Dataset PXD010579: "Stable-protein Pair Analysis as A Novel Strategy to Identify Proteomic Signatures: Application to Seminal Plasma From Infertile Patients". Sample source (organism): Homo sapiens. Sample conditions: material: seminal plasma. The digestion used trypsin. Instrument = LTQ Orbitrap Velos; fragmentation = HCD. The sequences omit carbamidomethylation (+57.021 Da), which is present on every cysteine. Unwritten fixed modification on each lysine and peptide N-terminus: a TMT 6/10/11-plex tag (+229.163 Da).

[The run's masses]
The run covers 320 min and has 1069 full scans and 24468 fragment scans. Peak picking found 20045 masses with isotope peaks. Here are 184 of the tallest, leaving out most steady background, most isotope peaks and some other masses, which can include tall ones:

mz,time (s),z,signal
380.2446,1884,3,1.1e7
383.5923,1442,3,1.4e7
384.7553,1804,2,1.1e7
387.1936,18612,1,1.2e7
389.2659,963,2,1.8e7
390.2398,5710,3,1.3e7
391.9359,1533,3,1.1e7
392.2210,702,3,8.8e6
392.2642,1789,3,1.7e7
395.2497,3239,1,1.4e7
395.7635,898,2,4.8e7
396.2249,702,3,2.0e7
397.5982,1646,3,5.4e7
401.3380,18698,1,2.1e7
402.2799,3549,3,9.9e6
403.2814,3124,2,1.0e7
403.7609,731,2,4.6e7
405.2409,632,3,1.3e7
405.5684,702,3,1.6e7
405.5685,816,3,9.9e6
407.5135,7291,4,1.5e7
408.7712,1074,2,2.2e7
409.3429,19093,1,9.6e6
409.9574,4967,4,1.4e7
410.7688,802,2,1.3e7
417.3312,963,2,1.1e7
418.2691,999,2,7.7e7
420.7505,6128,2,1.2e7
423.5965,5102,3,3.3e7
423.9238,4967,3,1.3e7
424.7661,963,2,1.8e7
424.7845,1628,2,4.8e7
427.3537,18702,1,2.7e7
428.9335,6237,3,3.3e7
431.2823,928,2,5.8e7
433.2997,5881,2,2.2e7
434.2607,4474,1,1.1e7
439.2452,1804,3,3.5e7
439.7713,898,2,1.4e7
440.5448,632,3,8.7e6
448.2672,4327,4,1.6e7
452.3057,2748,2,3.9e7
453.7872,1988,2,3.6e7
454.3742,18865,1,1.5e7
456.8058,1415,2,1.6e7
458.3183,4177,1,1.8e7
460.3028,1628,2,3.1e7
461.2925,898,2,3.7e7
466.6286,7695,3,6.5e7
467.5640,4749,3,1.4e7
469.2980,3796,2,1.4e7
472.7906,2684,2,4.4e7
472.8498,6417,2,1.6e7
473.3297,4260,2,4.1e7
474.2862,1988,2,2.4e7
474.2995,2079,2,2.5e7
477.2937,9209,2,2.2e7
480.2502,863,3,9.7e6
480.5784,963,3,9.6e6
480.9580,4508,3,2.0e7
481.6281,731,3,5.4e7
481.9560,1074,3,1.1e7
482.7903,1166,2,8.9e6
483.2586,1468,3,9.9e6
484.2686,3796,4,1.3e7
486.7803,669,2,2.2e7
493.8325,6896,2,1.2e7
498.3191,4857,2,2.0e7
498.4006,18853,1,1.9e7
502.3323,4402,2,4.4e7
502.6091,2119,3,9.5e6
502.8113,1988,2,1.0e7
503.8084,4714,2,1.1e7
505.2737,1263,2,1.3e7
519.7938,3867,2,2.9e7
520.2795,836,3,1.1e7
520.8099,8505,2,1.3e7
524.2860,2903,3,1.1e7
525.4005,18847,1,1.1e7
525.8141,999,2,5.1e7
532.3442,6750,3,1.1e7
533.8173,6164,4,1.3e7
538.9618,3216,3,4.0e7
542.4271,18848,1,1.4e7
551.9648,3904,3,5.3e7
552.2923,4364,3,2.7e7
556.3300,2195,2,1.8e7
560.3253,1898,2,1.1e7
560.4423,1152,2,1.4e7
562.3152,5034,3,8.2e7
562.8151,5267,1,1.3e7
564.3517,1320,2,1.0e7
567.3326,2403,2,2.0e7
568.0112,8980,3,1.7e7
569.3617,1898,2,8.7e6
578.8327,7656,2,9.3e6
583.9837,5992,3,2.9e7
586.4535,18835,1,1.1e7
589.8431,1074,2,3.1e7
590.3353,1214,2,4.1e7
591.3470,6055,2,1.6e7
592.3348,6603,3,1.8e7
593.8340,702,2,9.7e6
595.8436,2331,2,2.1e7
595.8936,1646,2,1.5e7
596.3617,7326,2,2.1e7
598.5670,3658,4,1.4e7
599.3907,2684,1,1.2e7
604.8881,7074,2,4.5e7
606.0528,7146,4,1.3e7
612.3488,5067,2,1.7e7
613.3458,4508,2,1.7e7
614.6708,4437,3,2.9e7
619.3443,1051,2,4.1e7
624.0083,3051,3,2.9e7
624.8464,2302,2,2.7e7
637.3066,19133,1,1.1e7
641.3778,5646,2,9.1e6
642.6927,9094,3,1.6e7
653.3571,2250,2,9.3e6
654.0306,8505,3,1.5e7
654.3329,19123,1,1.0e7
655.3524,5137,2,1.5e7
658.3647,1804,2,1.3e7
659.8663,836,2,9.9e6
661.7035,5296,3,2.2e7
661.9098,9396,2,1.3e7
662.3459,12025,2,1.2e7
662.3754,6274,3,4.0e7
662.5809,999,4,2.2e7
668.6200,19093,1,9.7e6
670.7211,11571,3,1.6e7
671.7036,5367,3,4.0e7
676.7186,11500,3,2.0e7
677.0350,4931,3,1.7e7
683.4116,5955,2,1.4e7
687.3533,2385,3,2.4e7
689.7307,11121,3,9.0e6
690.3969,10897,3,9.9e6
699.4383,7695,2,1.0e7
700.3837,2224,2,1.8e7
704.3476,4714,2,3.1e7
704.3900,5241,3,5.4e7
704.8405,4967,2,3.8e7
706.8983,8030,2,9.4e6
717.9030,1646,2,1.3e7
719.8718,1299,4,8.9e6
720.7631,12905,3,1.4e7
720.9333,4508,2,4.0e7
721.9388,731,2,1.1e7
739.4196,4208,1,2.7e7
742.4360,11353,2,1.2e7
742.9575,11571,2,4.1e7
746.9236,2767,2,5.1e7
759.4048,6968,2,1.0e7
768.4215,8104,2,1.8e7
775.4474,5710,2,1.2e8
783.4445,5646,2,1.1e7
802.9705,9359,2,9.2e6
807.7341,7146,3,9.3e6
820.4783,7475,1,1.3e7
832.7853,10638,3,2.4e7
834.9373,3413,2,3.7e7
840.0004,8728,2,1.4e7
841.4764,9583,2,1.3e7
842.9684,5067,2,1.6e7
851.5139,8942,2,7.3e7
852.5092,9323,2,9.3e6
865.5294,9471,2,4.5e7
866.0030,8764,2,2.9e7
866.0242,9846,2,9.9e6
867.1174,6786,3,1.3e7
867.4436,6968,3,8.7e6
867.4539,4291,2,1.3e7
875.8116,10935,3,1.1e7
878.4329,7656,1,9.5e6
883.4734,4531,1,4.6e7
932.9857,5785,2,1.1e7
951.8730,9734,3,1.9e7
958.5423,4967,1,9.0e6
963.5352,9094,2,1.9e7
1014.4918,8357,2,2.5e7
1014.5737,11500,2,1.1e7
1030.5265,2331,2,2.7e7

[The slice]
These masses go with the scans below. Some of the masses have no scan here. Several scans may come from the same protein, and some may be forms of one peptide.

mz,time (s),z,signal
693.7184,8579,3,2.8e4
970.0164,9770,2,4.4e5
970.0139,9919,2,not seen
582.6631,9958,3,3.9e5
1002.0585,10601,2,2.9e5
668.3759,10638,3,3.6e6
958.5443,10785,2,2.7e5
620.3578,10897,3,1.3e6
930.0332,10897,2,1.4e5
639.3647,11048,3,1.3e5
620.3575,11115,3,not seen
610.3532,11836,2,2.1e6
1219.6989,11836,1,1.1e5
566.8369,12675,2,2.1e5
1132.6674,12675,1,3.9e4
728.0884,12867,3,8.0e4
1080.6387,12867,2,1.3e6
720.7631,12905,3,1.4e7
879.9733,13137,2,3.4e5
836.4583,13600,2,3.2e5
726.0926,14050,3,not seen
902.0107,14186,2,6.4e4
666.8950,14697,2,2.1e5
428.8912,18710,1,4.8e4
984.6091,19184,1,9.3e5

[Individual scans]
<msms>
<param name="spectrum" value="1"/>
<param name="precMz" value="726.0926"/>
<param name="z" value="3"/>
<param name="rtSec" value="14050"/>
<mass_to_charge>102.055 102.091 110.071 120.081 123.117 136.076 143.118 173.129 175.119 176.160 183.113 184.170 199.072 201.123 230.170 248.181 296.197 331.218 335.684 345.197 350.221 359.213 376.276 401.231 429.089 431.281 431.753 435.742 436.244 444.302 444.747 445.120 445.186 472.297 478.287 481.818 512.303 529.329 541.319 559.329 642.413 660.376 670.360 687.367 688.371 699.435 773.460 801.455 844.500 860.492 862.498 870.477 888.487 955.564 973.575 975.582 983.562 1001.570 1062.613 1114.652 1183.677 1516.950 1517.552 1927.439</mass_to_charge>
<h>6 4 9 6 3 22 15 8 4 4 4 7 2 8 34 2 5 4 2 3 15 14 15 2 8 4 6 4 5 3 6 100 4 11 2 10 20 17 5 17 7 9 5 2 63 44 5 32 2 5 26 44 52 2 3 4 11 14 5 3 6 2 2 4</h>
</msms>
Candidate: ELSELSLLSLYGIH[+15.9949]K [0.90]
Protein: Prostatic acid phosphatase (ACP3, P15309)
Fragment matches: y1 = 376.28, y2 = 529.33, y3 = 642.41, y4 = 699.44, y4²⁺ = 350.22, y5 = 862.50, y5²⁺ = 431.75, y6 = 975.58, y7 = 1062.61, b1 = 359.21, b2 = 472.30, b3 = 559.33, b4 = 688.37, b5 = 801.46, b6 = 888.49, b7 = 1001.57, b8 = 1114.65, y2-NH3 = 512.30, b3-H2O = 541.32, b4-H2O = 670.36, b6-H2O = 870.48, b7-H2O = 983.56, b9-H2O = 1183.68, a1 = 331.22, a2 = 444.30, a4 = 660.38, a5 = 773.46, a6 = 860.49, a7 = 973.58, internal-LS-CO = 173.13, internal-LS-H2O = 183.11, internal-LS = 201.12, immonium E = 102.06, immonium H = 110.07, immonium Y = 136.08, cleaved tag = 230.17

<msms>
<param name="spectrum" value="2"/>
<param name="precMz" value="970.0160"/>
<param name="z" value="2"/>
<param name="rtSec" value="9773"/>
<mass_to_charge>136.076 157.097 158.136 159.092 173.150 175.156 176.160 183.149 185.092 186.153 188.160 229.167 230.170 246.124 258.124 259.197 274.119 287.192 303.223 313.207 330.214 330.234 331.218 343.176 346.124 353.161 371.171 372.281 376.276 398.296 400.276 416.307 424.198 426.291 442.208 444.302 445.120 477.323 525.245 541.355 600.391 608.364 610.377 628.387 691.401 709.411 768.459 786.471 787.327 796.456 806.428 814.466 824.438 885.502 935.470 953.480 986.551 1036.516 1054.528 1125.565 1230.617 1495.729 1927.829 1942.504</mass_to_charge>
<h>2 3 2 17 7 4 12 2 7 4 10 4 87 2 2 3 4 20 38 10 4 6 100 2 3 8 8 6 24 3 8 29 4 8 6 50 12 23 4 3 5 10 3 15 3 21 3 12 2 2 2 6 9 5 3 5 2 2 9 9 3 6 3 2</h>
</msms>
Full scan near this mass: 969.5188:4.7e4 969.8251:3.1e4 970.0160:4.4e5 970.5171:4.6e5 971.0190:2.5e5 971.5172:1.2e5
Candidate: TLPSWATEDTMTK [0.99]
Protein: Prostatic acid phosphatase (ACP3, P15309)
Fragment matches: y1 = 376.28, y2 = 477.32, y3 = 608.36, y4 = 709.41, y5 = 824.44, y6 = 953.48, y7 = 1054.53, y8 = 1125.57, y11 = 1495.73, b1 = 331.22, b2 = 444.30, b3 = 541.36, b4 = 628.39, b5 = 814.47, b6 = 885.50, b7 = 986.55, b9 = 1230.62, y4-H2O = 691.40, y5-H2O = 806.43, y6-H2O = 935.47, y7-H2O = 1036.52, b2-H2O = 426.29, b4-H2O = 610.38, b5-H2O = 796.46, a1 = 303.22, a2 = 416.31, a4 = 600.39, a5 = 786.47, internal-PS-CO = 157.10, internal-PS = 185.09, internal-SW-CO = 246.12, internal-WA = 258.12, internal-SW = 274.12, internal-TED = 346.12, internal-PSW-H2O = 353.16, internal-PSW = 371.17, internal-PSWA = 442.21, immonium W = 159.09, cleaved tag = 230.17

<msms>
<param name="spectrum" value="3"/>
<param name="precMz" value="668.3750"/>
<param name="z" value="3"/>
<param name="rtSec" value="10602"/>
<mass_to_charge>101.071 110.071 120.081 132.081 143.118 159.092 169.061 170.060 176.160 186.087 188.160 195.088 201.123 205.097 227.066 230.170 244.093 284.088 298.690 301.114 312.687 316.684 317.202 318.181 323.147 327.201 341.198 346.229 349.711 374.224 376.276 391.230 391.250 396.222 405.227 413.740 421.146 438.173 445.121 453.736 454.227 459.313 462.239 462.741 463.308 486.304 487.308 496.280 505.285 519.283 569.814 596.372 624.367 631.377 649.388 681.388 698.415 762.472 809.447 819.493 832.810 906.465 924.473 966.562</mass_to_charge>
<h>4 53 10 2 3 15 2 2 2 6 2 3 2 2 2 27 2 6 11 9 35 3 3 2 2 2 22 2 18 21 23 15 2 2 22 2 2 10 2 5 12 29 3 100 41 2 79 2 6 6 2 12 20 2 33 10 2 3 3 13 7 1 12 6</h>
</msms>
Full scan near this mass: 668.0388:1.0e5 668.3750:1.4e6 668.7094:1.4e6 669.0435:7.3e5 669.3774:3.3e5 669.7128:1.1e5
Candidate: SGLHGQDLFGIWSK [0.99]
Protein: Prostatic acid phosphatase (ACP3, P15309)
Fragment matches: y1 = 376.28, y2 = 463.31, y3 = 649.39, y4 = 762.47, y5 = 819.49, y6 = 966.56, b1 = 317.20, b2 = 374.22, b3 = 487.31, b4 = 624.37, b4²⁺ = 312.69, b5 = 681.39, b5²⁺ = 341.20, b6 = 809.45, b6²⁺ = 405.23, b7 = 924.47, b7²⁺ = 462.74, b8²⁺ = 519.28, y3-H2O = 631.38, y3-NH3²⁺ = 316.68, b6-H2O²⁺ = 396.22, b7-H2O = 906.47, b7-H2O²⁺ = 453.74, b7-NH3²⁺ = 454.23, a2 = 346.23, a3 = 459.31, a4 = 596.37, internal-GQ = 186.09, internal-HG = 195.09, internal-FG = 205.10, internal-QD = 244.09, internal-GQD = 301.11, internal-LFG = 318.18, internal-HGQ = 323.15, internal-HGQD = 438.17, immonium Q = 101.07, immonium H = 110.07, immonium F = 120.08, immonium W = 159.09, cleaved tag = 230.17

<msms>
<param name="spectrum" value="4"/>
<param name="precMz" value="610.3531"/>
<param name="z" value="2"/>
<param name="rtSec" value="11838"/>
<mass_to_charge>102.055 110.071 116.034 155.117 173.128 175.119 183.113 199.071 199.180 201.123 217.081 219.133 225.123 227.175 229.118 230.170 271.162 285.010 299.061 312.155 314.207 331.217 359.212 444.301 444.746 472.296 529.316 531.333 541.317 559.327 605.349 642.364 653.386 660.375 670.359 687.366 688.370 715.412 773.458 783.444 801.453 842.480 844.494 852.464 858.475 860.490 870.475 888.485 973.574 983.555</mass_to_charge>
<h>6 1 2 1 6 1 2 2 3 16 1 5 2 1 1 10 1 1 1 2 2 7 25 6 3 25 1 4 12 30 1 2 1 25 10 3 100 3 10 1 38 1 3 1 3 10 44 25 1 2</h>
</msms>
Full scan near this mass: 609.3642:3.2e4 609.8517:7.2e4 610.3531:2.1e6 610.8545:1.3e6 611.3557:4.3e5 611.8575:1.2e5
Against scan 1, the neutral mass is about 956.56 Da lighter. Shared peaks include that scan's b1, b2, b3, b4, b5 and b6.
Candidate: ELSELSLLS [0.99]
Protein: Prostatic acid phosphatase (ACP3, P15309)
Fragment matches: y2 = 219.13, b1 = 359.21, b2 = 472.30, b3 = 559.33, b4 = 688.37, b5 = 801.45, b6 = 888.49, y2-H2O = 201.12, y3-H2O = 314.21, b3-H2O = 541.32, b4-H2O = 670.36, b5-H2O = 783.44, b6-H2O = 870.48, b7-H2O = 983.56, a1 = 331.22, a2 = 444.30, a3 = 531.33, a4 = 660.38, a5 = 773.46, a6 = 860.49, internal-SE-H2O = 199.07, internal-LL-CO = 199.18, internal-SE = 217.08, internal-LL = 227.18, immonium E = 102.06, cleaved tag = 230.17

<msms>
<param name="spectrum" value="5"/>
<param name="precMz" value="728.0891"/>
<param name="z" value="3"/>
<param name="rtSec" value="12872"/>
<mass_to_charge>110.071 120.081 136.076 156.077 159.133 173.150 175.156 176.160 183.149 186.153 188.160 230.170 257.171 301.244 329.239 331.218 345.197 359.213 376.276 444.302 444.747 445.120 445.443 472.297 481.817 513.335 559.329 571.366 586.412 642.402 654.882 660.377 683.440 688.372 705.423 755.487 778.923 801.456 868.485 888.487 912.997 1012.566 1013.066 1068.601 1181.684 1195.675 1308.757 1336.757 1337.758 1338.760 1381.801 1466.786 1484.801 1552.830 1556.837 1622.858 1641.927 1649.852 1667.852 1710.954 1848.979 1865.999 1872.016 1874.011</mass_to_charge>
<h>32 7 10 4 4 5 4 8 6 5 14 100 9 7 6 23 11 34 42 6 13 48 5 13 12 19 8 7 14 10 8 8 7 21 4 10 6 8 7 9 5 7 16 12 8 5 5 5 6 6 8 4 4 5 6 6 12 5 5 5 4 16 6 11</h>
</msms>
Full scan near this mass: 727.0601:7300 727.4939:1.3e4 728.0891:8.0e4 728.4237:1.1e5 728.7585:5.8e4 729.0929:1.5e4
Candidate: unidentified

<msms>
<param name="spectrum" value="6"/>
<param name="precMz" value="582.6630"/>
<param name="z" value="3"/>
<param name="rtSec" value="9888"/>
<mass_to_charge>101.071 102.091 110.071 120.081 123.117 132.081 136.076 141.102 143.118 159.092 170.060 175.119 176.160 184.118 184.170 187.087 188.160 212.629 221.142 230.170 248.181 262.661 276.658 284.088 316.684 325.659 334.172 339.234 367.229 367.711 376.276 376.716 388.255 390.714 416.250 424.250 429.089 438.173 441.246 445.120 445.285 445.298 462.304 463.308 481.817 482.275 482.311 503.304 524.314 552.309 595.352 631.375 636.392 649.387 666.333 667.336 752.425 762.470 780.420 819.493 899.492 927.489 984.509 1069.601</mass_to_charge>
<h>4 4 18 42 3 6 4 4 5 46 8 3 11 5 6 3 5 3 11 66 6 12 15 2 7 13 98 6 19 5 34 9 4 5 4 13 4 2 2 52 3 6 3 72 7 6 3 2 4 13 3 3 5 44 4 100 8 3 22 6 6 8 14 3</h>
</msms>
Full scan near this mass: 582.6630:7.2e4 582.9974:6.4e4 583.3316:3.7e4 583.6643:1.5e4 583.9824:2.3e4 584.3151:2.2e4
Relative to scan 3, the neutral mass is about 257.14 Da lighter. The peaks in common include that scan's y1, y2, y3, y4 and y5. Moved by the same mass, divided by the ion's charge: that scan's b4 to 367.23 (b1 here), b4²⁺ to 184.12 (b1²⁺ here), b5 to 424.25 (b2 here), b5²⁺ to 212.63 (b2²⁺ here), b6 to 552.31 (b3 here).
Candidate: HGQDLFGIWSK [0.99]
Protein: Prostatic acid phosphatase (ACP3, P15309)
Fragment matches: y1 = 376.28, y2 = 463.31, y3 = 649.39, y4 = 762.47, y5 = 819.49, b1 = 367.23, b1²⁺ = 184.12, b2 = 424.25, b2²⁺ = 212.63, b3 = 552.31, b3²⁺ = 276.66, b4 = 667.34, b4²⁺ = 334.17, b5 = 780.42, b5²⁺ = 390.71, b6 = 927.49, b7 = 984.51, y2-H2O = 445.30, y3-H2O = 631.38, y3-NH3²⁺ = 316.68, b4-NH3²⁺ = 325.66, a1 = 339.23, a3 = 524.31, a5 = 752.43, a6 = 899.49, immonium Q = 101.07, immonium H = 110.07, immonium F = 120.08, immonium W = 159.09, cleaved tag = 230.17

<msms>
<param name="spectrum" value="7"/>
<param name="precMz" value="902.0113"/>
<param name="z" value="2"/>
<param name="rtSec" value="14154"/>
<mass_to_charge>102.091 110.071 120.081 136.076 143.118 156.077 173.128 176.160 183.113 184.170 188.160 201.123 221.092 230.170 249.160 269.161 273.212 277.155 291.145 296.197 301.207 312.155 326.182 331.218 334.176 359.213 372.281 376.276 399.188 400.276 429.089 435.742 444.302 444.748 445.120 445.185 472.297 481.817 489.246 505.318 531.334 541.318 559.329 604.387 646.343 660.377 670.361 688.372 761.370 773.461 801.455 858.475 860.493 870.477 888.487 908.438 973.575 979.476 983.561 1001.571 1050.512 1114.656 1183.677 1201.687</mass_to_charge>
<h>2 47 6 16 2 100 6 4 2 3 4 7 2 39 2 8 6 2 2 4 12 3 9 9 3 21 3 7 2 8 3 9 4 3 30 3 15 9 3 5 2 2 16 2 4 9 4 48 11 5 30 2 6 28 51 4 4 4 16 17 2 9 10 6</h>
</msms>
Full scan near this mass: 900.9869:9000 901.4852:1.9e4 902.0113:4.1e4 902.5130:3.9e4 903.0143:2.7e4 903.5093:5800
Compared with scan 4, this peptide measures about 583.32 Da heavier. Shared peaks include scan 4's b1, b2, b3, b4, b5 and b6.
Candidate: ELSELSLLSLYGIH [0.99]
Protein: Prostatic acid phosphatase (ACP3, P15309)
Fragment matches: y1 = 156.08, y2 = 269.16, y3 = 326.18, y4 = 489.25, b1 = 359.21, b2 = 472.30, b3 = 559.33, b4 = 688.37, b5 = 801.46, b6 = 888.49, b7 = 1001.57, b8 = 1114.66, b9 = 1201.69, b3-H2O = 541.32, b4-H2O = 670.36, b6-H2O = 870.48, b7-H2O = 983.56, b9-H2O = 1183.68, a1 = 331.22, a2 = 444.30, a3 = 531.33, a4 = 660.38, a5 = 773.46, a6 = 860.49, a7 = 973.58, internal-LS-CO = 173.13, internal-LS-H2O = 183.11, internal-LS = 201.12, internal-YG = 221.09, internal-LY-CO = 249.16, internal-LY = 277.16, internal-LYG = 334.18, immonium H = 110.07, immonium Y = 136.08, cleaved tag = 230.17

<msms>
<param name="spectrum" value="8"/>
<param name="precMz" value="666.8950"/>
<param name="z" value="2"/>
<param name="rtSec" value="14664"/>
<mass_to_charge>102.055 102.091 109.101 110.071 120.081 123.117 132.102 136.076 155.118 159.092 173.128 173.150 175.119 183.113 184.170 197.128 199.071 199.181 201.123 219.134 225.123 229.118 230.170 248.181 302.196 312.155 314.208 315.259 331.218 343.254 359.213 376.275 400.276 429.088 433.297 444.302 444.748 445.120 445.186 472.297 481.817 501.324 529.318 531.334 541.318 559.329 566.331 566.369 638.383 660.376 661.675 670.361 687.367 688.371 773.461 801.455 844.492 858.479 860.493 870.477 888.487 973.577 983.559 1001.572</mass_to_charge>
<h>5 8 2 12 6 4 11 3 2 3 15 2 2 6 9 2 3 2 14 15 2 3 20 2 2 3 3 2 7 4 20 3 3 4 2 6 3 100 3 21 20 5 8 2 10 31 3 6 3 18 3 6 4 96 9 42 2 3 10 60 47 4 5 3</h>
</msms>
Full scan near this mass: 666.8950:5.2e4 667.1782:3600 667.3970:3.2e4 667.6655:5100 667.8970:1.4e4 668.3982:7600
Compared with scan 4, this peptide measures about 113.08 Da heavier. The peaks in common include that scan's b1, b2, b3, b4, b5 and b6.
Candidate: ELSELSLLSL [0.99]
Protein: Prostatic acid phosphatase (ACP3, P15309)
Fragment matches: y1 = 132.10, y2 = 219.13, b1 = 359.21, b2 = 472.30, b3 = 559.33, b4 = 688.37, b5 = 801.46, b6 = 888.49, b7 = 1001.57, y2-H2O = 201.12, y3-H2O = 314.21, b3-H2O = 541.32, b4-H2O = 670.36, b6-H2O = 870.48, b7-H2O = 983.56, a1 = 331.22, a2 = 444.30, a3 = 531.33, a4 = 660.38, a5 = 773.46, a6 = 860.49, a7 = 973.58, immonium E = 102.06, cleaved tag = 230.17

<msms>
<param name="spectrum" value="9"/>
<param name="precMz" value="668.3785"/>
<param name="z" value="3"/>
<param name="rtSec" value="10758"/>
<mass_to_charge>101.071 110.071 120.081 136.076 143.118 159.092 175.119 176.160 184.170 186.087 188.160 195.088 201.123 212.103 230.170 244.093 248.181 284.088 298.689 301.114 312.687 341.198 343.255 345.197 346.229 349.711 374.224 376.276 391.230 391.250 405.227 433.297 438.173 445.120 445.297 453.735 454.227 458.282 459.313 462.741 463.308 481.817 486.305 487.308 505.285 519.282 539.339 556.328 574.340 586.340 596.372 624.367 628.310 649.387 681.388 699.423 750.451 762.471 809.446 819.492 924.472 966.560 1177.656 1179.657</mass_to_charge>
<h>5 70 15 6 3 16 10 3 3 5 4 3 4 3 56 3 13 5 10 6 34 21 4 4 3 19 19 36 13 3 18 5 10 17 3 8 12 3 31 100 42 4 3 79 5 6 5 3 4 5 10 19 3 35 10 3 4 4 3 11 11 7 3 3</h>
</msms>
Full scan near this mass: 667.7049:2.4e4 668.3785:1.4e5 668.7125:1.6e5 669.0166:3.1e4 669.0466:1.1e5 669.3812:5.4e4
The same precursor as scan 3, but 3 min later. Recurring here: that scan's b7²⁺, b8²⁺, y1, y2, y3, y4, y5 and y6.
Candidate: SGLHGQDLFGIWSK [0.99]
Protein: Prostatic acid phosphatase (ACP3, P15309)
Fragment matches: y1 = 376.28, y2 = 463.31, y3 = 649.39, y4 = 762.47, y5 = 819.49, y6 = 966.56, b2 = 374.22, b3 = 487.31, b4 = 624.37, b4²⁺ = 312.69, b5 = 681.39, b5²⁺ = 341.20, b6 = 809.45, b6²⁺ = 405.23, b7 = 924.47, b7²⁺ = 462.74, b8²⁺ = 519.28, y2-H2O = 445.30, y8-NH3 = 1177.66, b7-H2O²⁺ = 453.74, b7-NH3²⁺ = 454.23, a2 = 346.23, a3 = 459.31, a4 = 596.37, internal-GQ = 186.09, internal-HG = 195.09, internal-QD = 244.09, internal-GQD = 301.11, internal-HGQD = 438.17, immonium Q = 101.07, immonium H = 110.07, immonium F = 120.08, immonium W = 159.09, cleaved tag = 230.17

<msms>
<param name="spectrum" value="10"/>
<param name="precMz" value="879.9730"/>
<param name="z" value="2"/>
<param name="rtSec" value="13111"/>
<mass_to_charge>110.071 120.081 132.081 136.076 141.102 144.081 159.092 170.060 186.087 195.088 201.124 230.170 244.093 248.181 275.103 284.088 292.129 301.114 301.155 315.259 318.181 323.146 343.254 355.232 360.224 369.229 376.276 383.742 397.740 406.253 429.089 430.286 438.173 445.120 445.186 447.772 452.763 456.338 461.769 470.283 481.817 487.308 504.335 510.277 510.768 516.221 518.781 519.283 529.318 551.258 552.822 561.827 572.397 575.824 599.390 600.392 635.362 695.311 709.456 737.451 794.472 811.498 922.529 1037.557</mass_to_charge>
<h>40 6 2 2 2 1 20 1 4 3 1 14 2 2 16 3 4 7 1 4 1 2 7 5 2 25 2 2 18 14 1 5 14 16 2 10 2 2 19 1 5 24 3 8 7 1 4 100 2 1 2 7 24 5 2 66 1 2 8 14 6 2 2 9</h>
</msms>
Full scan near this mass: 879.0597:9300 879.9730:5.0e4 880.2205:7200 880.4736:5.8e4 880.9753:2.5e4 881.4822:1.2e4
Candidate: LSGLHGQDLFGIWS [0.99]
Protein: Prostatic acid phosphatase (ACP3, P15309)
Fragment matches: y2 = 292.13, b1 = 343.25, b2 = 430.29, b3 = 487.31, b4 = 600.39, b5 = 737.45, b6 = 794.47, b7 = 922.53, b7²⁺ = 461.77, b8 = 1037.56, b8²⁺ = 519.28, b9²⁺ = 575.82, b7-H2O²⁺ = 452.76, b8-H2O²⁺ = 510.28, b8-NH3²⁺ = 510.77, a1 = 315.26, a4 = 572.40, a5 = 709.46, internal-GQ = 186.09, internal-HG = 195.09, internal-QD = 244.09, internal-GQD = 301.11, internal-LFG = 318.18, internal-HGQ = 323.15, internal-HGQD = 438.17, immonium H = 110.07, immonium F = 120.08, immonium W = 159.09, cleaved tag = 230.17

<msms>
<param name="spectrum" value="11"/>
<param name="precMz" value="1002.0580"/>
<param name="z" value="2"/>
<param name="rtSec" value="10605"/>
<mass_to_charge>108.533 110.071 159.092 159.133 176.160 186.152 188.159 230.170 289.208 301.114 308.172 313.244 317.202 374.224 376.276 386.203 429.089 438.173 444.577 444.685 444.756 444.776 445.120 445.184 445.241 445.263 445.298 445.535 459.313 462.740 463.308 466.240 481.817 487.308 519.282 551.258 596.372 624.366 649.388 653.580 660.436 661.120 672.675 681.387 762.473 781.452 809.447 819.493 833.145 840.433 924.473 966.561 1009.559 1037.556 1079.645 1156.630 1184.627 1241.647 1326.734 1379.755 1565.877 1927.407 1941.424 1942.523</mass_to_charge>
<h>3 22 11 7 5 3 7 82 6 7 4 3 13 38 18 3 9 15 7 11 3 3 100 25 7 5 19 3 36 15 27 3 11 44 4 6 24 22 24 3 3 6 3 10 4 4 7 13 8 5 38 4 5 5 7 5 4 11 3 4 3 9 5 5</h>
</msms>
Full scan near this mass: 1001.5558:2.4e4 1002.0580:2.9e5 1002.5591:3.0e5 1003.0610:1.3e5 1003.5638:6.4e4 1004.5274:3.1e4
The same neutral mass as scan 3, in a different charge state and at about the same time. The peaks in common include that scan's b7²⁺, b8²⁺, y1, y2, y3, y4, y5 and y6.
Candidate: SGLHGQDLFGIWSK [0.99]
Protein: Prostatic acid phosphatase (ACP3, P15309)
Fragment matches: y1 = 376.28, y2 = 463.31, y3 = 649.39, y4 = 762.47, y5 = 819.49, y6 = 966.56, y7 = 1079.65, y10 = 1379.76, b1 = 317.20, b2 = 374.22, b3 = 487.31, b4 = 624.37, b5 = 681.39, b6 = 809.45, b7 = 924.47, b7²⁺ = 462.74, b8 = 1037.56, b8²⁺ = 519.28, b9 = 1184.63, b10 = 1241.65, y2-H2O = 445.30, a1 = 289.21, a3 = 459.31, a4 = 596.37, a6 = 781.45, a8 = 1009.56, a9 = 1156.63, internal-GQD = 301.11, internal-GLH = 308.17, internal-HGQD = 438.17, immonium H = 110.07, immonium W = 159.09, cleaved tag = 230.17

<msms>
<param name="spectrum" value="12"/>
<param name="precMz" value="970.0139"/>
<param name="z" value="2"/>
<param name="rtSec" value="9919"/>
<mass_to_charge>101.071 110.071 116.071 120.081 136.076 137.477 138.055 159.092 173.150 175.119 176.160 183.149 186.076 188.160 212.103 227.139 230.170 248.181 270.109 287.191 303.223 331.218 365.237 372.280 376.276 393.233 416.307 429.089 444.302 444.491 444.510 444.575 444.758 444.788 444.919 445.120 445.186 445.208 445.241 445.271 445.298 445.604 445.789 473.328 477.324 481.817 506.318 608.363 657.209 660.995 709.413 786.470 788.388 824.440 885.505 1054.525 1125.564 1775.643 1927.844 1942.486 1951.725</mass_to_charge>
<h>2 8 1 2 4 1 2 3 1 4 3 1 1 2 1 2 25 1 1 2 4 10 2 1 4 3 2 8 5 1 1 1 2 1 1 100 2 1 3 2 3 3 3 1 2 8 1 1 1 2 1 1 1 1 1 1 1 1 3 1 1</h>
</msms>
Same precursor as scan 2, but 2 min later. The peaks in common include scan 2's b6, y1, y2, y3, y4, y5, y7 and y8.
Candidate: TLPSWATEDTMTK [0.90]
Protein: Prostatic acid phosphatase (ACP3, P15309)
Fragment matches: y1 = 376.28, y2 = 477.32, y3 = 608.36, y4 = 709.41, y5 = 824.44, y7 = 1054.53, y8 = 1125.56, b1 = 331.22, b2 = 444.30, b6 = 885.51, a1 = 303.22, a2 = 416.31, immonium W = 159.09, cleaved tag = 230.17

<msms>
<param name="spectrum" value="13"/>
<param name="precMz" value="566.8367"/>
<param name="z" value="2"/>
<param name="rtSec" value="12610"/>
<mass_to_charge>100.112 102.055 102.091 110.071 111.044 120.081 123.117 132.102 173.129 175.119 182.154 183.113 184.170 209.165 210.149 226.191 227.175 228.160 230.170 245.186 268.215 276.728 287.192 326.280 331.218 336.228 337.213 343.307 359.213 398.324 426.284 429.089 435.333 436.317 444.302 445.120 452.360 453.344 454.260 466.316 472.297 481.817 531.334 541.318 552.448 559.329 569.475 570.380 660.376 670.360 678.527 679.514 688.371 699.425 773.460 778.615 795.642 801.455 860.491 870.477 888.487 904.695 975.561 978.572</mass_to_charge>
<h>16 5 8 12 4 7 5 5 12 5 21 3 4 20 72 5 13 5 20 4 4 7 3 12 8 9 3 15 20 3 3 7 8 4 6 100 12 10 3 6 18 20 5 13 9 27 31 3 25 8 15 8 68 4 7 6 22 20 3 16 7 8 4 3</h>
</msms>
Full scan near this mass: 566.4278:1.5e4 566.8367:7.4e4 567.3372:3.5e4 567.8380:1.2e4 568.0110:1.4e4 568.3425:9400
Against scan 4, the neutral mass is about 87.03 Da lighter. The peaks in common include scan 4's b1, b2, b3, b4, b5 and b6. Shifted by that mass: that scan's y2 to 132.10 (y1 here).
Candidate: ELSELSLL [0.99]
Protein: Prostatic acid phosphatase (ACP3, P15309)
Fragment matches: y1 = 132.10, y2 = 245.19, b1 = 359.21, b2 = 472.30, b3 = 559.33, b4 = 688.37, b5 = 801.46, b6 = 888.49, y2-H2O = 227.18, b3-H2O = 541.32, b4-H2O = 670.36, b6-H2O = 870.48, a1 = 331.22, a2 = 444.30, a3 = 531.33, a4 = 660.38, a5 = 773.46, a6 = 860.49, immonium E = 102.06, cleaved tag = 230.17

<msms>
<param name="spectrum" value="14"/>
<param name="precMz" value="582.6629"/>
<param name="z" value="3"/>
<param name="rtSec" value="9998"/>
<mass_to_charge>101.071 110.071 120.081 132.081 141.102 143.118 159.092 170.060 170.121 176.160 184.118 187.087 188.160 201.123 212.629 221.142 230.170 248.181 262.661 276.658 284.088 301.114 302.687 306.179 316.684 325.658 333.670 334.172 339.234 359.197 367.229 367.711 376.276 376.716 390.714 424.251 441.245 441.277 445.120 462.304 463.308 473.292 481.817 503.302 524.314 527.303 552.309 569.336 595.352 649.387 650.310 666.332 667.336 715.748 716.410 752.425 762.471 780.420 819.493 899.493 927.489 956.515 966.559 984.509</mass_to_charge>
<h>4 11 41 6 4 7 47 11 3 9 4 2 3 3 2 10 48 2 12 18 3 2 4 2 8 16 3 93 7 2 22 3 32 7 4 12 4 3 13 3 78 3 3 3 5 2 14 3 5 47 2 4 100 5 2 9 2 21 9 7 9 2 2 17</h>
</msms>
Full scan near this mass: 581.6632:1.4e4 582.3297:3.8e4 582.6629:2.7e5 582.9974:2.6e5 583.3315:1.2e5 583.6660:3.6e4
Same precursor as scan 6, but 2 min later. Recurring here: scan 6's b5²⁺, b6, b7, y1, y2, y3, y4 and y5.
Candidate: HGQDLFGIWSK [0.99]
Protein: Prostatic acid phosphatase (ACP3, P15309)
Fragment matches: y1 = 376.28, y2 = 463.31, y3 = 649.39, y4 = 762.47, y5 = 819.49, y6 = 966.56, b1 = 367.23, b1²⁺ = 184.12, b2 = 424.25, b2²⁺ = 212.63, b3 = 552.31, b3²⁺ = 276.66, b4 = 667.34, b4²⁺ = 334.17, b5 = 780.42, b5²⁺ = 390.71, b6 = 927.49, b7 = 984.51, y3-NH3²⁺ = 316.68, b4-NH3 = 650.31, b4-NH3²⁺ = 325.66, a1 = 339.23, a3 = 524.31, a5 = 752.43, a6 = 899.49, a7 = 956.52, internal-GQD = 301.11, immonium Q = 101.07, immonium H = 110.07, immonium F = 120.08, immonium W = 159.09, cleaved tag = 230.17

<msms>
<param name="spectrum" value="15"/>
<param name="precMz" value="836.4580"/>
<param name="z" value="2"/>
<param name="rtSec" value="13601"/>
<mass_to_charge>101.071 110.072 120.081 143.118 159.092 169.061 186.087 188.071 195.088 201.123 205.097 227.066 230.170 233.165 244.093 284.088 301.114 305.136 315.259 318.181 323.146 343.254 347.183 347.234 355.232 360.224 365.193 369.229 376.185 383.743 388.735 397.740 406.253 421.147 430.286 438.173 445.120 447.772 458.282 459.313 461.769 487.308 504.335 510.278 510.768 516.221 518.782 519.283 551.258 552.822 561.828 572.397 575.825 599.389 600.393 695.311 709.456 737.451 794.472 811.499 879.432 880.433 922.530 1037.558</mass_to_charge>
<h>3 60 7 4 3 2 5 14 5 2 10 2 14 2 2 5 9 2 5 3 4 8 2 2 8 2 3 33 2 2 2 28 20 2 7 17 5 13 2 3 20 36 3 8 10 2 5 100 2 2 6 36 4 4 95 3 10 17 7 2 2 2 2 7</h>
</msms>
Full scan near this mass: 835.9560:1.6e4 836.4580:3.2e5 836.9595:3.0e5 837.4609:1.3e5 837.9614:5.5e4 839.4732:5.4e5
Compared with scan 10, this peptide measures about 87.03 Da lighter. Shared peaks include that scan's b4, b5, b6, b7, b7²⁺, b8, b8²⁺ and b9²⁺. Moved by the same mass: scan 10's y2 to 205.10 (y1 here).
Candidate: LSGLHGQDLFGIW [0.99]
Protein: Prostatic acid phosphatase (ACP3, P15309)
Fragment matches: y1 = 205.10, y2 = 318.18, b1 = 343.25, b2 = 430.29, b3 = 487.31, b4 = 600.39, b5 = 737.45, b6 = 794.47, b6²⁺ = 397.74, b7 = 922.53, b7²⁺ = 461.77, b8 = 1037.56, b8²⁺ = 519.28, b9²⁺ = 575.83, b6-H2O²⁺ = 388.74, b8-H2O²⁺ = 510.28, b8-NH3²⁺ = 510.77, a1 = 315.26, a3 = 459.31, a4 = 572.40, a5 = 709.46, internal-GQ = 186.09, internal-HG = 195.09, internal-QD = 244.09, internal-GQD = 301.11, internal-HGQ = 323.15, internal-GLHG = 365.19, internal-DLF = 376.19, internal-HGQD = 438.17, immonium Q = 101.07, immonium H = 110.07, immonium F = 120.08, immonium W = 159.09, cleaved tag = 230.17

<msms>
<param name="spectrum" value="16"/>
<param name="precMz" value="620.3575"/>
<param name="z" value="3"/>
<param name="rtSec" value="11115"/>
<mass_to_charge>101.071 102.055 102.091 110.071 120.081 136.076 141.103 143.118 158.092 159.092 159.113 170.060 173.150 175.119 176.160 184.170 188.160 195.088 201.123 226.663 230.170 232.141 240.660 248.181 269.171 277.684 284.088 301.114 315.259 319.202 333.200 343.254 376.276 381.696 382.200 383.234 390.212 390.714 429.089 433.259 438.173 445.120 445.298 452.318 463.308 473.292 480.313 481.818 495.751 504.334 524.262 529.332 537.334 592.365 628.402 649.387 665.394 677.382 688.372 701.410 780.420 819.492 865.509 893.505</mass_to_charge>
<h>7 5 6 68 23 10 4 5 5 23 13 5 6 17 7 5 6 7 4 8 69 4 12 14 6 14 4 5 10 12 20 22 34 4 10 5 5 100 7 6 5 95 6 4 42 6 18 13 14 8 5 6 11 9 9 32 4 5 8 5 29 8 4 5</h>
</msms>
Against scan 6, the neutral mass is about 113.08 Da heavier. The peaks in common include scan 6's y1, y2, y3 and y5. Moved by the same mass, divided by the ion's charge: scan 6's b1 to 480.31 (b2 here), b1²⁺ to 240.66 (b2²⁺ here), b2 to 537.33 (b3 here), b2²⁺ to 269.17 (b3²⁺ here), b3 to 665.39 (b4 here).
Candidate: LHGQDLFGIWSK [0.99]
Protein: Prostatic acid phosphatase (ACP3, P15309)
Fragment matches: y1 = 376.28, y2 = 463.31, y3 = 649.39, y5 = 819.49, b1 = 343.25, b2 = 480.31, b2²⁺ = 240.66, b3 = 537.33, b3²⁺ = 269.17, b4 = 665.39, b4²⁺ = 333.20, b5 = 780.42, b5²⁺ = 390.71, b6 = 893.51, y2-H2O = 445.30, b5-NH3²⁺ = 382.20, a1 = 315.26, a2 = 452.32, a6 = 865.51, internal-HG = 195.09, internal-GQD = 301.11, internal-HGQD = 438.17, immonium Q = 101.07, immonium H = 110.07, immonium F = 120.08, immonium W = 159.09, cleaved tag = 230.17

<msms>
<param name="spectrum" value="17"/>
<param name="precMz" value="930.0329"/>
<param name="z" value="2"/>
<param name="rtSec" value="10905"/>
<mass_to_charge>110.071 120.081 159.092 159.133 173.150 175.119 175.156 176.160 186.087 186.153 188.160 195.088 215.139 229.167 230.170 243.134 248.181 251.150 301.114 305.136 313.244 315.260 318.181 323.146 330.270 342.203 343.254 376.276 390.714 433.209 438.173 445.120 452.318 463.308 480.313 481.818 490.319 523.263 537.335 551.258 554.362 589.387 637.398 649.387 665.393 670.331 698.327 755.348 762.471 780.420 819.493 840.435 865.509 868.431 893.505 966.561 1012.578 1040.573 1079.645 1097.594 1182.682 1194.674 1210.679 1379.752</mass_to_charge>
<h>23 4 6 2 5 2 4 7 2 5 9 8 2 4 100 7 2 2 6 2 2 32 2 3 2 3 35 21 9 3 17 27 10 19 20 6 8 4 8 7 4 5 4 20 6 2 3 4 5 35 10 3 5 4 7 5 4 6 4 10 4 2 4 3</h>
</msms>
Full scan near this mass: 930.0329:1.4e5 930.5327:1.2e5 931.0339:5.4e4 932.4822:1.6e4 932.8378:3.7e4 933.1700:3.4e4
Same neutral mass as scan 16, in a different charge state, but 3 min earlier. Recurring here: that scan's b3, b4, b5, b6, y1, y2, y3 and y5.
Candidate: LHGQDLFGIWSK [0.99]
Protein: Prostatic acid phosphatase (ACP3, P15309)
Fragment matches: y1 = 376.28, y2 = 463.31, y3 = 649.39, y4 = 762.47, y5 = 819.49, y6 = 966.56, y7 = 1079.65, y8 = 1194.67, y10 = 1379.75, b1 = 343.25, b2 = 480.31, b3 = 537.34, b4 = 665.39, b5 = 780.42, b6 = 893.51, b7 = 1040.57, b8 = 1097.59, b9 = 1210.68, a1 = 315.26, a2 = 452.32, a4 = 637.40, a6 = 865.51, a7 = 1012.58, a9 = 1182.68, internal-GQ = 186.09, internal-HG = 195.09, internal-GQD = 301.11, internal-LFG = 318.18, internal-HGQ = 323.15, internal-DLFG = 433.21, internal-HGQD = 438.17, immonium H = 110.07, immonium F = 120.08, immonium W = 159.09, cleaved tag = 230.17

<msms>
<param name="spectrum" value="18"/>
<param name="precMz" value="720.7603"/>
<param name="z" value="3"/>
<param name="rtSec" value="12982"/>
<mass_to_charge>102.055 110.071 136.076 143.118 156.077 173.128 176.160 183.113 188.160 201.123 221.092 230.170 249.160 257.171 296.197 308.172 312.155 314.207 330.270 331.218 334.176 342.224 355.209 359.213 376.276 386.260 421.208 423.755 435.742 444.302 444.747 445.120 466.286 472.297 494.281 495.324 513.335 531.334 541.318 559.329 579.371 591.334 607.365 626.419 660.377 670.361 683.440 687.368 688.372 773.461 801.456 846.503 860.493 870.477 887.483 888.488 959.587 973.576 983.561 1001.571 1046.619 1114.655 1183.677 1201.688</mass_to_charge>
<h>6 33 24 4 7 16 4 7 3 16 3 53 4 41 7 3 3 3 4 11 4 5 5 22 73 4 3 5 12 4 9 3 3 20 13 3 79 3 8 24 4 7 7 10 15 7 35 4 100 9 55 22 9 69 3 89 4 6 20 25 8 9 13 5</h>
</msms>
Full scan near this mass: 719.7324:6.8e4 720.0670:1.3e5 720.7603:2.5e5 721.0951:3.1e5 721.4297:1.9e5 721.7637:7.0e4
Against scan 1, this peptide measures about 16.00 Da lighter. Recurring here: scan 1's b2, b3, b4, b5, b6, b7, b8 and y1. Shifted by that mass, divided by the ion's charge: scan 1's y2 to 513.34, y3 to 626.42, y4 to 683.44, y4²⁺ to 342.22, y5 to 846.50.
Candidate: ELSELSLLSLYGIHK [0.99]
Protein: Prostatic acid phosphatase (ACP3, P15309)
Fragment matches: y1 = 376.28, y2 = 513.34, y2²⁺ = 257.17, y3 = 626.42, y4 = 683.44, y4²⁺ = 342.22, y5 = 846.50, y5²⁺ = 423.76, y6 = 959.59, y7 = 1046.62, b1 = 359.21, b2 = 472.30, b3 = 559.33, b4 = 688.37, b5 = 801.46, b6 = 888.49, b7 = 1001.57, b8 = 1114.66, b9 = 1201.69, y2-H2O = 495.32, b3-H2O = 541.32, b4-H2O = 670.36, b6-H2O = 870.48, b7-H2O = 983.56, b9-H2O = 1183.68, a1 = 331.22, a2 = 444.30, a3 = 531.33, a4 = 660.38, a5 = 773.46, a6 = 860.49, a7 = 973.58, internal-LS-CO = 173.13, internal-LS-H2O = 183.11, internal-LS = 201.12, internal-YG = 221.09, internal-LSL-H2O = 296.20, internal-GIH = 308.17, internal-LSL = 314.21, internal-LYG = 334.18, internal-SLYG = 421.21, immonium E = 102.06, immonium H = 110.07, immonium Y = 136.08, cleaved tag = 230.17

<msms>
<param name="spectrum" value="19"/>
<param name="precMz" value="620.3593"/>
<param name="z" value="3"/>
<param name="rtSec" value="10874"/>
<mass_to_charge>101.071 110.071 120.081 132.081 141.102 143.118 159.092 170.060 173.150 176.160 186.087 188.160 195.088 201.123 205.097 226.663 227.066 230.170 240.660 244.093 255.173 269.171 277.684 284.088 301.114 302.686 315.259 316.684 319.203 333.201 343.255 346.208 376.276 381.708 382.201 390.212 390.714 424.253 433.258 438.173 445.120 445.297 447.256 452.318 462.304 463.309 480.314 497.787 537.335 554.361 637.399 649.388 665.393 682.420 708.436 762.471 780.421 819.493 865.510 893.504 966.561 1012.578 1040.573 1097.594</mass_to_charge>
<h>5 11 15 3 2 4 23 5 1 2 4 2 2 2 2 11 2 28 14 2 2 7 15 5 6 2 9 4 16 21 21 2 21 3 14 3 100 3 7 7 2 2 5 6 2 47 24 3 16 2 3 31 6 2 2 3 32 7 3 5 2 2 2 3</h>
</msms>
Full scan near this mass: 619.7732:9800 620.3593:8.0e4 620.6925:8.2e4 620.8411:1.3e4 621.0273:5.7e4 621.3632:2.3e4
The same neutral mass as scan 17, at another charge. The peaks in common include that scan's b7, b8, y1, y2, y3, y4, y5 and y6.
Candidate: LHGQDLFGIWSK [0.99]
Protein: Prostatic acid phosphatase (ACP3, P15309)
Fragment matches: y1 = 376.28, y2 = 463.31, y3 = 649.39, y4 = 762.47, y5 = 819.49, y6 = 966.56, b1 = 343.26, b2 = 480.31, b2²⁺ = 240.66, b3 = 537.34, b3²⁺ = 269.17, b4 = 665.39, b4²⁺ = 333.20, b5 = 780.42, b5²⁺ = 390.71, b6 = 893.50, b6²⁺ = 447.26, b7 = 1040.57, b8 = 1097.59, y2-H2O = 445.30, y3-NH3²⁺ = 316.68, b2-H2O = 462.30, b5-H2O²⁺ = 381.71, b5-NH3²⁺ = 382.20, a1 = 315.26, a2 = 452.32, a4 = 637.40, a6 = 865.51, a7 = 1012.58, internal-GQ = 186.09, internal-HG = 195.09, internal-FG = 205.10, internal-QD = 244.09, internal-GQD = 301.11, internal-HGQD = 438.17, immonium Q = 101.07, immonium H = 110.07, immonium F = 120.08, immonium W = 159.09, cleaved tag = 230.17

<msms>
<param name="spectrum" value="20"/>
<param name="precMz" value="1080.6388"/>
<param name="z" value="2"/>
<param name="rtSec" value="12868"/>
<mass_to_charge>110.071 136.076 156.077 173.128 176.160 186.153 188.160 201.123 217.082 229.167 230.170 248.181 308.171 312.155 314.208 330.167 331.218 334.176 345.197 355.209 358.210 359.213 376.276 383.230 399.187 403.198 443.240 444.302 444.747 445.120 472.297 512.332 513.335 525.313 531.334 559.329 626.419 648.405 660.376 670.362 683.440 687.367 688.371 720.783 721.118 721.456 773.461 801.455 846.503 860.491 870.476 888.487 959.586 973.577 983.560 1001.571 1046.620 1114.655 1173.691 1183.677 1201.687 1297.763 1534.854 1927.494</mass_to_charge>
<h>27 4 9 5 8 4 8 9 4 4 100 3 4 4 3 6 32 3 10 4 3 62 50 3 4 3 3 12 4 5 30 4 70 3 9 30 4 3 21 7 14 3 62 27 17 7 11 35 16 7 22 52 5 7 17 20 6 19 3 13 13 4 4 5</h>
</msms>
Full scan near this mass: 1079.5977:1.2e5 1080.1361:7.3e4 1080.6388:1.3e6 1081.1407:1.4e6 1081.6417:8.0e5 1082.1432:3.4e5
Same neutral mass as scan 18, in a different charge state, but 2 min earlier. Shared peaks include that scan's b9, y1, y2, y3, y4, y5, y6 and y7.
Candidate: ELSELSLLSLYGIHK [0.99]
Protein: Prostatic acid phosphatase (ACP3, P15309)
Fragment matches: y1 = 376.28, y2 = 513.34, y3 = 626.42, y4 = 683.44, y5 = 846.50, y6 = 959.59, y7 = 1046.62, b1 = 359.21, b2 = 472.30, b3 = 559.33, b4 = 688.37, b5 = 801.46, b6 = 888.49, b7 = 1001.57, b8 = 1114.66, b9 = 1201.69, b12 = 1534.85, b4-H2O = 670.36, b6-H2O = 870.48, b7-H2O = 983.56, b9-H2O = 1183.68, a1 = 331.22, a2 = 444.30, a3 = 531.33, a4 = 660.38, a5 = 773.46, a6 = 860.49, a7 = 973.58, a9 = 1173.69, internal-LS-CO = 173.13, internal-LS = 201.12, internal-SE = 217.08, internal-GIH = 308.17, internal-LSE-H2O = 312.16, internal-LSL = 314.21, internal-LSE = 330.17, internal-LYG = 334.18, immonium H = 110.07, immonium Y = 136.08, cleaved tag = 230.17

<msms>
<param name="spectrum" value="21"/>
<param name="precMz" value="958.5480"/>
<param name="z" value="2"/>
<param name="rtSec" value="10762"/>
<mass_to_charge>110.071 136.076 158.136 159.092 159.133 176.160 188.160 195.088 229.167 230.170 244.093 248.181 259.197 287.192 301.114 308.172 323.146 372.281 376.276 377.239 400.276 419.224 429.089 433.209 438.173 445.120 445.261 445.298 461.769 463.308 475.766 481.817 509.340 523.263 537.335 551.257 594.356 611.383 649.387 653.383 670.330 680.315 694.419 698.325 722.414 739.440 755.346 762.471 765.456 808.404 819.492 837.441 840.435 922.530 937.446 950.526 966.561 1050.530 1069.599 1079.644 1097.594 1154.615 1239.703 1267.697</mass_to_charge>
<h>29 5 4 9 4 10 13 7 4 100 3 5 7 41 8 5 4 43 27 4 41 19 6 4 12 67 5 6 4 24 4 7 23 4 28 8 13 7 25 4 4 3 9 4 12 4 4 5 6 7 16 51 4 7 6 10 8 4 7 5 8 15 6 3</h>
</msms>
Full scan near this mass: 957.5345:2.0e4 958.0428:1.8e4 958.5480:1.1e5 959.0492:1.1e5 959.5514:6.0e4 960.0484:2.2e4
Against scan 19, the neutral mass is about 57.03 Da heavier. The peaks in common include that scan's y1, y2, y3, y4, y5 and y6. Moved by the same mass: that scan's b1 to 400.28 (b2 here), b2 to 537.34 (b3 here), b3 to 594.36 (b4 here), b4 to 722.41 (b5 here), b5 to 837.44 (b6 here).
Candidate: GLHGQDLFGIWSK [0.99]
Protein: Prostatic acid phosphatase (ACP3, P15309)
Fragment matches: y1 = 376.28, y2 = 463.31, y3 = 649.39, y4 = 762.47, y5 = 819.49, y6 = 966.56, y7 = 1079.64, b1 = 287.19, b2 = 400.28, b3 = 537.34, b4 = 594.36, b5 = 722.41, b6 = 837.44, b6²⁺ = 419.22, b7 = 950.53, b7²⁺ = 475.77, b8 = 1097.59, b9 = 1154.62, b10 = 1267.70, y2-H2O = 445.30, a1 = 259.20, a2 = 372.28, a3 = 509.34, a5 = 694.42, a7 = 922.53, a8 = 1069.60, a10 = 1239.70, internal-HG = 195.09, internal-QD = 244.09, internal-GQD = 301.11, internal-LHG = 308.17, internal-HGQ = 323.15, internal-DLFG = 433.21, internal-HGQD = 438.17, immonium H = 110.07, immonium W = 159.09, cleaved tag = 230.17

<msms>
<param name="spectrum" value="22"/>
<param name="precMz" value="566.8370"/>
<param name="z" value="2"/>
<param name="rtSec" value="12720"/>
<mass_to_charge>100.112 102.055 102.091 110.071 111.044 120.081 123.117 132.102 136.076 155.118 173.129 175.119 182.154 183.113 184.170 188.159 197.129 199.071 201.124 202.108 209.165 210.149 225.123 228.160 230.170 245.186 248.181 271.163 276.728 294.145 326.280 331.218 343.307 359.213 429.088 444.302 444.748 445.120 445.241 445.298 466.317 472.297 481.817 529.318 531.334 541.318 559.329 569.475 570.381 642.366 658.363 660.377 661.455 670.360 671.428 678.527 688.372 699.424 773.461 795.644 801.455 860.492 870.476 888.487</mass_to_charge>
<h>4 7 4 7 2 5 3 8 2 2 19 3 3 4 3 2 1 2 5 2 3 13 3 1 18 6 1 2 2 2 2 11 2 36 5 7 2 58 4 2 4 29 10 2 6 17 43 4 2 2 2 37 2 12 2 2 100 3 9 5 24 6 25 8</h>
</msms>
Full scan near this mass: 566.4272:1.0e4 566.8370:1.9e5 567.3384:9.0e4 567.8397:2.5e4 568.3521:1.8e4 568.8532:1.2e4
Same precursor as scan 13, but 2 min later. Recurring here: that scan's b1, b2, b3, b4, b5, b6, y1 and y2.
Candidate: ELSELSLL [0.99]
Protein: Prostatic acid phosphatase (ACP3, P15309)
Fragment matches: y1 = 132.10, y2 = 245.19, y4 = 445.30, b1 = 359.21, b2 = 472.30, b3 = 559.33, b4 = 688.37, b5 = 801.46, b6 = 888.49, b3-H2O = 541.32, b4-H2O = 670.36, b6-H2O = 870.48, a1 = 331.22, a2 = 444.30, a3 = 531.33, a4 = 660.38, a5 = 773.46, a6 = 860.49, internal-LS-CO = 173.13, internal-LS-H2O = 183.11, internal-LS = 201.12, immonium E = 102.06, cleaved tag = 230.17

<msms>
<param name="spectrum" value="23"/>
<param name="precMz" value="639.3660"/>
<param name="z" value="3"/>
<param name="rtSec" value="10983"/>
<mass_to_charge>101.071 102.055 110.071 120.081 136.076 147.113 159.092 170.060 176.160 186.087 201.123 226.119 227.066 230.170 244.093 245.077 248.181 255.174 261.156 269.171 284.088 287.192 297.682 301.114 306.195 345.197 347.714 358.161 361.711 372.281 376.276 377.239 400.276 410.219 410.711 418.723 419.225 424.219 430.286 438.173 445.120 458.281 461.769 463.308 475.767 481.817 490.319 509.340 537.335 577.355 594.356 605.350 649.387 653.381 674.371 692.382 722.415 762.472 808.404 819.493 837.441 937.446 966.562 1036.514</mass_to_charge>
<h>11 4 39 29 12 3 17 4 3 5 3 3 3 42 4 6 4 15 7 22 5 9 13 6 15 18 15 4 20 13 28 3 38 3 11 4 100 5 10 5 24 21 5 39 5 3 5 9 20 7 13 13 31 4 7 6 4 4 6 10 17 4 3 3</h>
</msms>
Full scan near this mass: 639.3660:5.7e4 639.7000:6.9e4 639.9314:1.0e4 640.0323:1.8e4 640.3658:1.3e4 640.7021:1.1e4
The same neutral mass as scan 21, in a different charge state, but 4 min later. Recurring here: scan 21's b6²⁺, b7²⁺, y1, y2, y3, y4, y5 and y6.
Candidate: GLHGQDLFGIWSK [0.99]
Protein: Prostatic acid phosphatase (ACP3, P15309)
Fragment matches: y1 = 376.28, y2 = 463.31, y3 = 649.39, y4 = 762.47, y5 = 819.49, y6 = 966.56, b1 = 287.19, b2 = 400.28, b3 = 537.34, b3²⁺ = 269.17, b4 = 594.36, b4²⁺ = 297.68, b5 = 722.42, b5²⁺ = 361.71, b6 = 837.44, b6²⁺ = 419.23, b7²⁺ = 475.77, b6-H2O²⁺ = 410.22, b6-NH3²⁺ = 410.71, a2 = 372.28, a3 = 509.34, internal-GQ = 186.09, internal-QD = 244.09, internal-GQD = 301.11, internal-HGQD = 438.17, immonium Q = 101.07, immonium H = 110.07, immonium F = 120.08, immonium W = 159.09, cleaved tag = 230.17

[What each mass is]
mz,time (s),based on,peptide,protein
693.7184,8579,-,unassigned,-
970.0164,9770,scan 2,TLPSWATEDTMTK,ACP3
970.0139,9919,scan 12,TLPSWATEDTMTK,ACP3
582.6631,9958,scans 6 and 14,HGQDLFGIWSK,ACP3
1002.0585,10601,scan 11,SGLHGQDLFGIWSK,ACP3
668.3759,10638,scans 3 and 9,SGLHGQDLFGIWSK,ACP3
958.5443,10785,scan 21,GLHGQDLFGIWSK,ACP3
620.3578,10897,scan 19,LHGQDLFGIWSK,ACP3
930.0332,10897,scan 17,LHGQDLFGIWSK,ACP3
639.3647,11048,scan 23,GLHGQDLFGIWSK,ACP3
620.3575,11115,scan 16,LHGQDLFGIWSK,ACP3
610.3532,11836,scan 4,ELSELSLLS,ACP3
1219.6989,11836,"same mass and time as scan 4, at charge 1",ELSELSLLS,ACP3
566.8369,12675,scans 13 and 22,ELSELSLL,ACP3
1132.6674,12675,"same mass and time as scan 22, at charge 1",ELSELSLL,ACP3
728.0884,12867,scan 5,unassigned,-
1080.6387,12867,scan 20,ELSELSLLSLYGIHK,ACP3
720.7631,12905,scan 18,ELSELSLLSLYGIHK,ACP3
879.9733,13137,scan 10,LSGLHGQDLFGIWS,ACP3
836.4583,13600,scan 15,LSGLHGQDLFGIW,ACP3
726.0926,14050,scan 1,ELSELSLLSLYGIH[+15.9949]K,ACP3
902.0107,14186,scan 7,ELSELSLLSLYGIH,ACP3
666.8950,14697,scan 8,ELSELSLLSL,ACP3
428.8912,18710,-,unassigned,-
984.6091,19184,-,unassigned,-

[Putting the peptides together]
- Scans 1, 2, 3, 4, 6, 7, 8, 9, 10, 11, 12, 13, 14, 15, 16, 17, 18, 19, 20, 21, 22 and 23: 12 peptides of Prostatic acid phosphatase (ACP3, P15309). These scans cover residues 194-208, 222-234 and 237-251 of its 386 residues.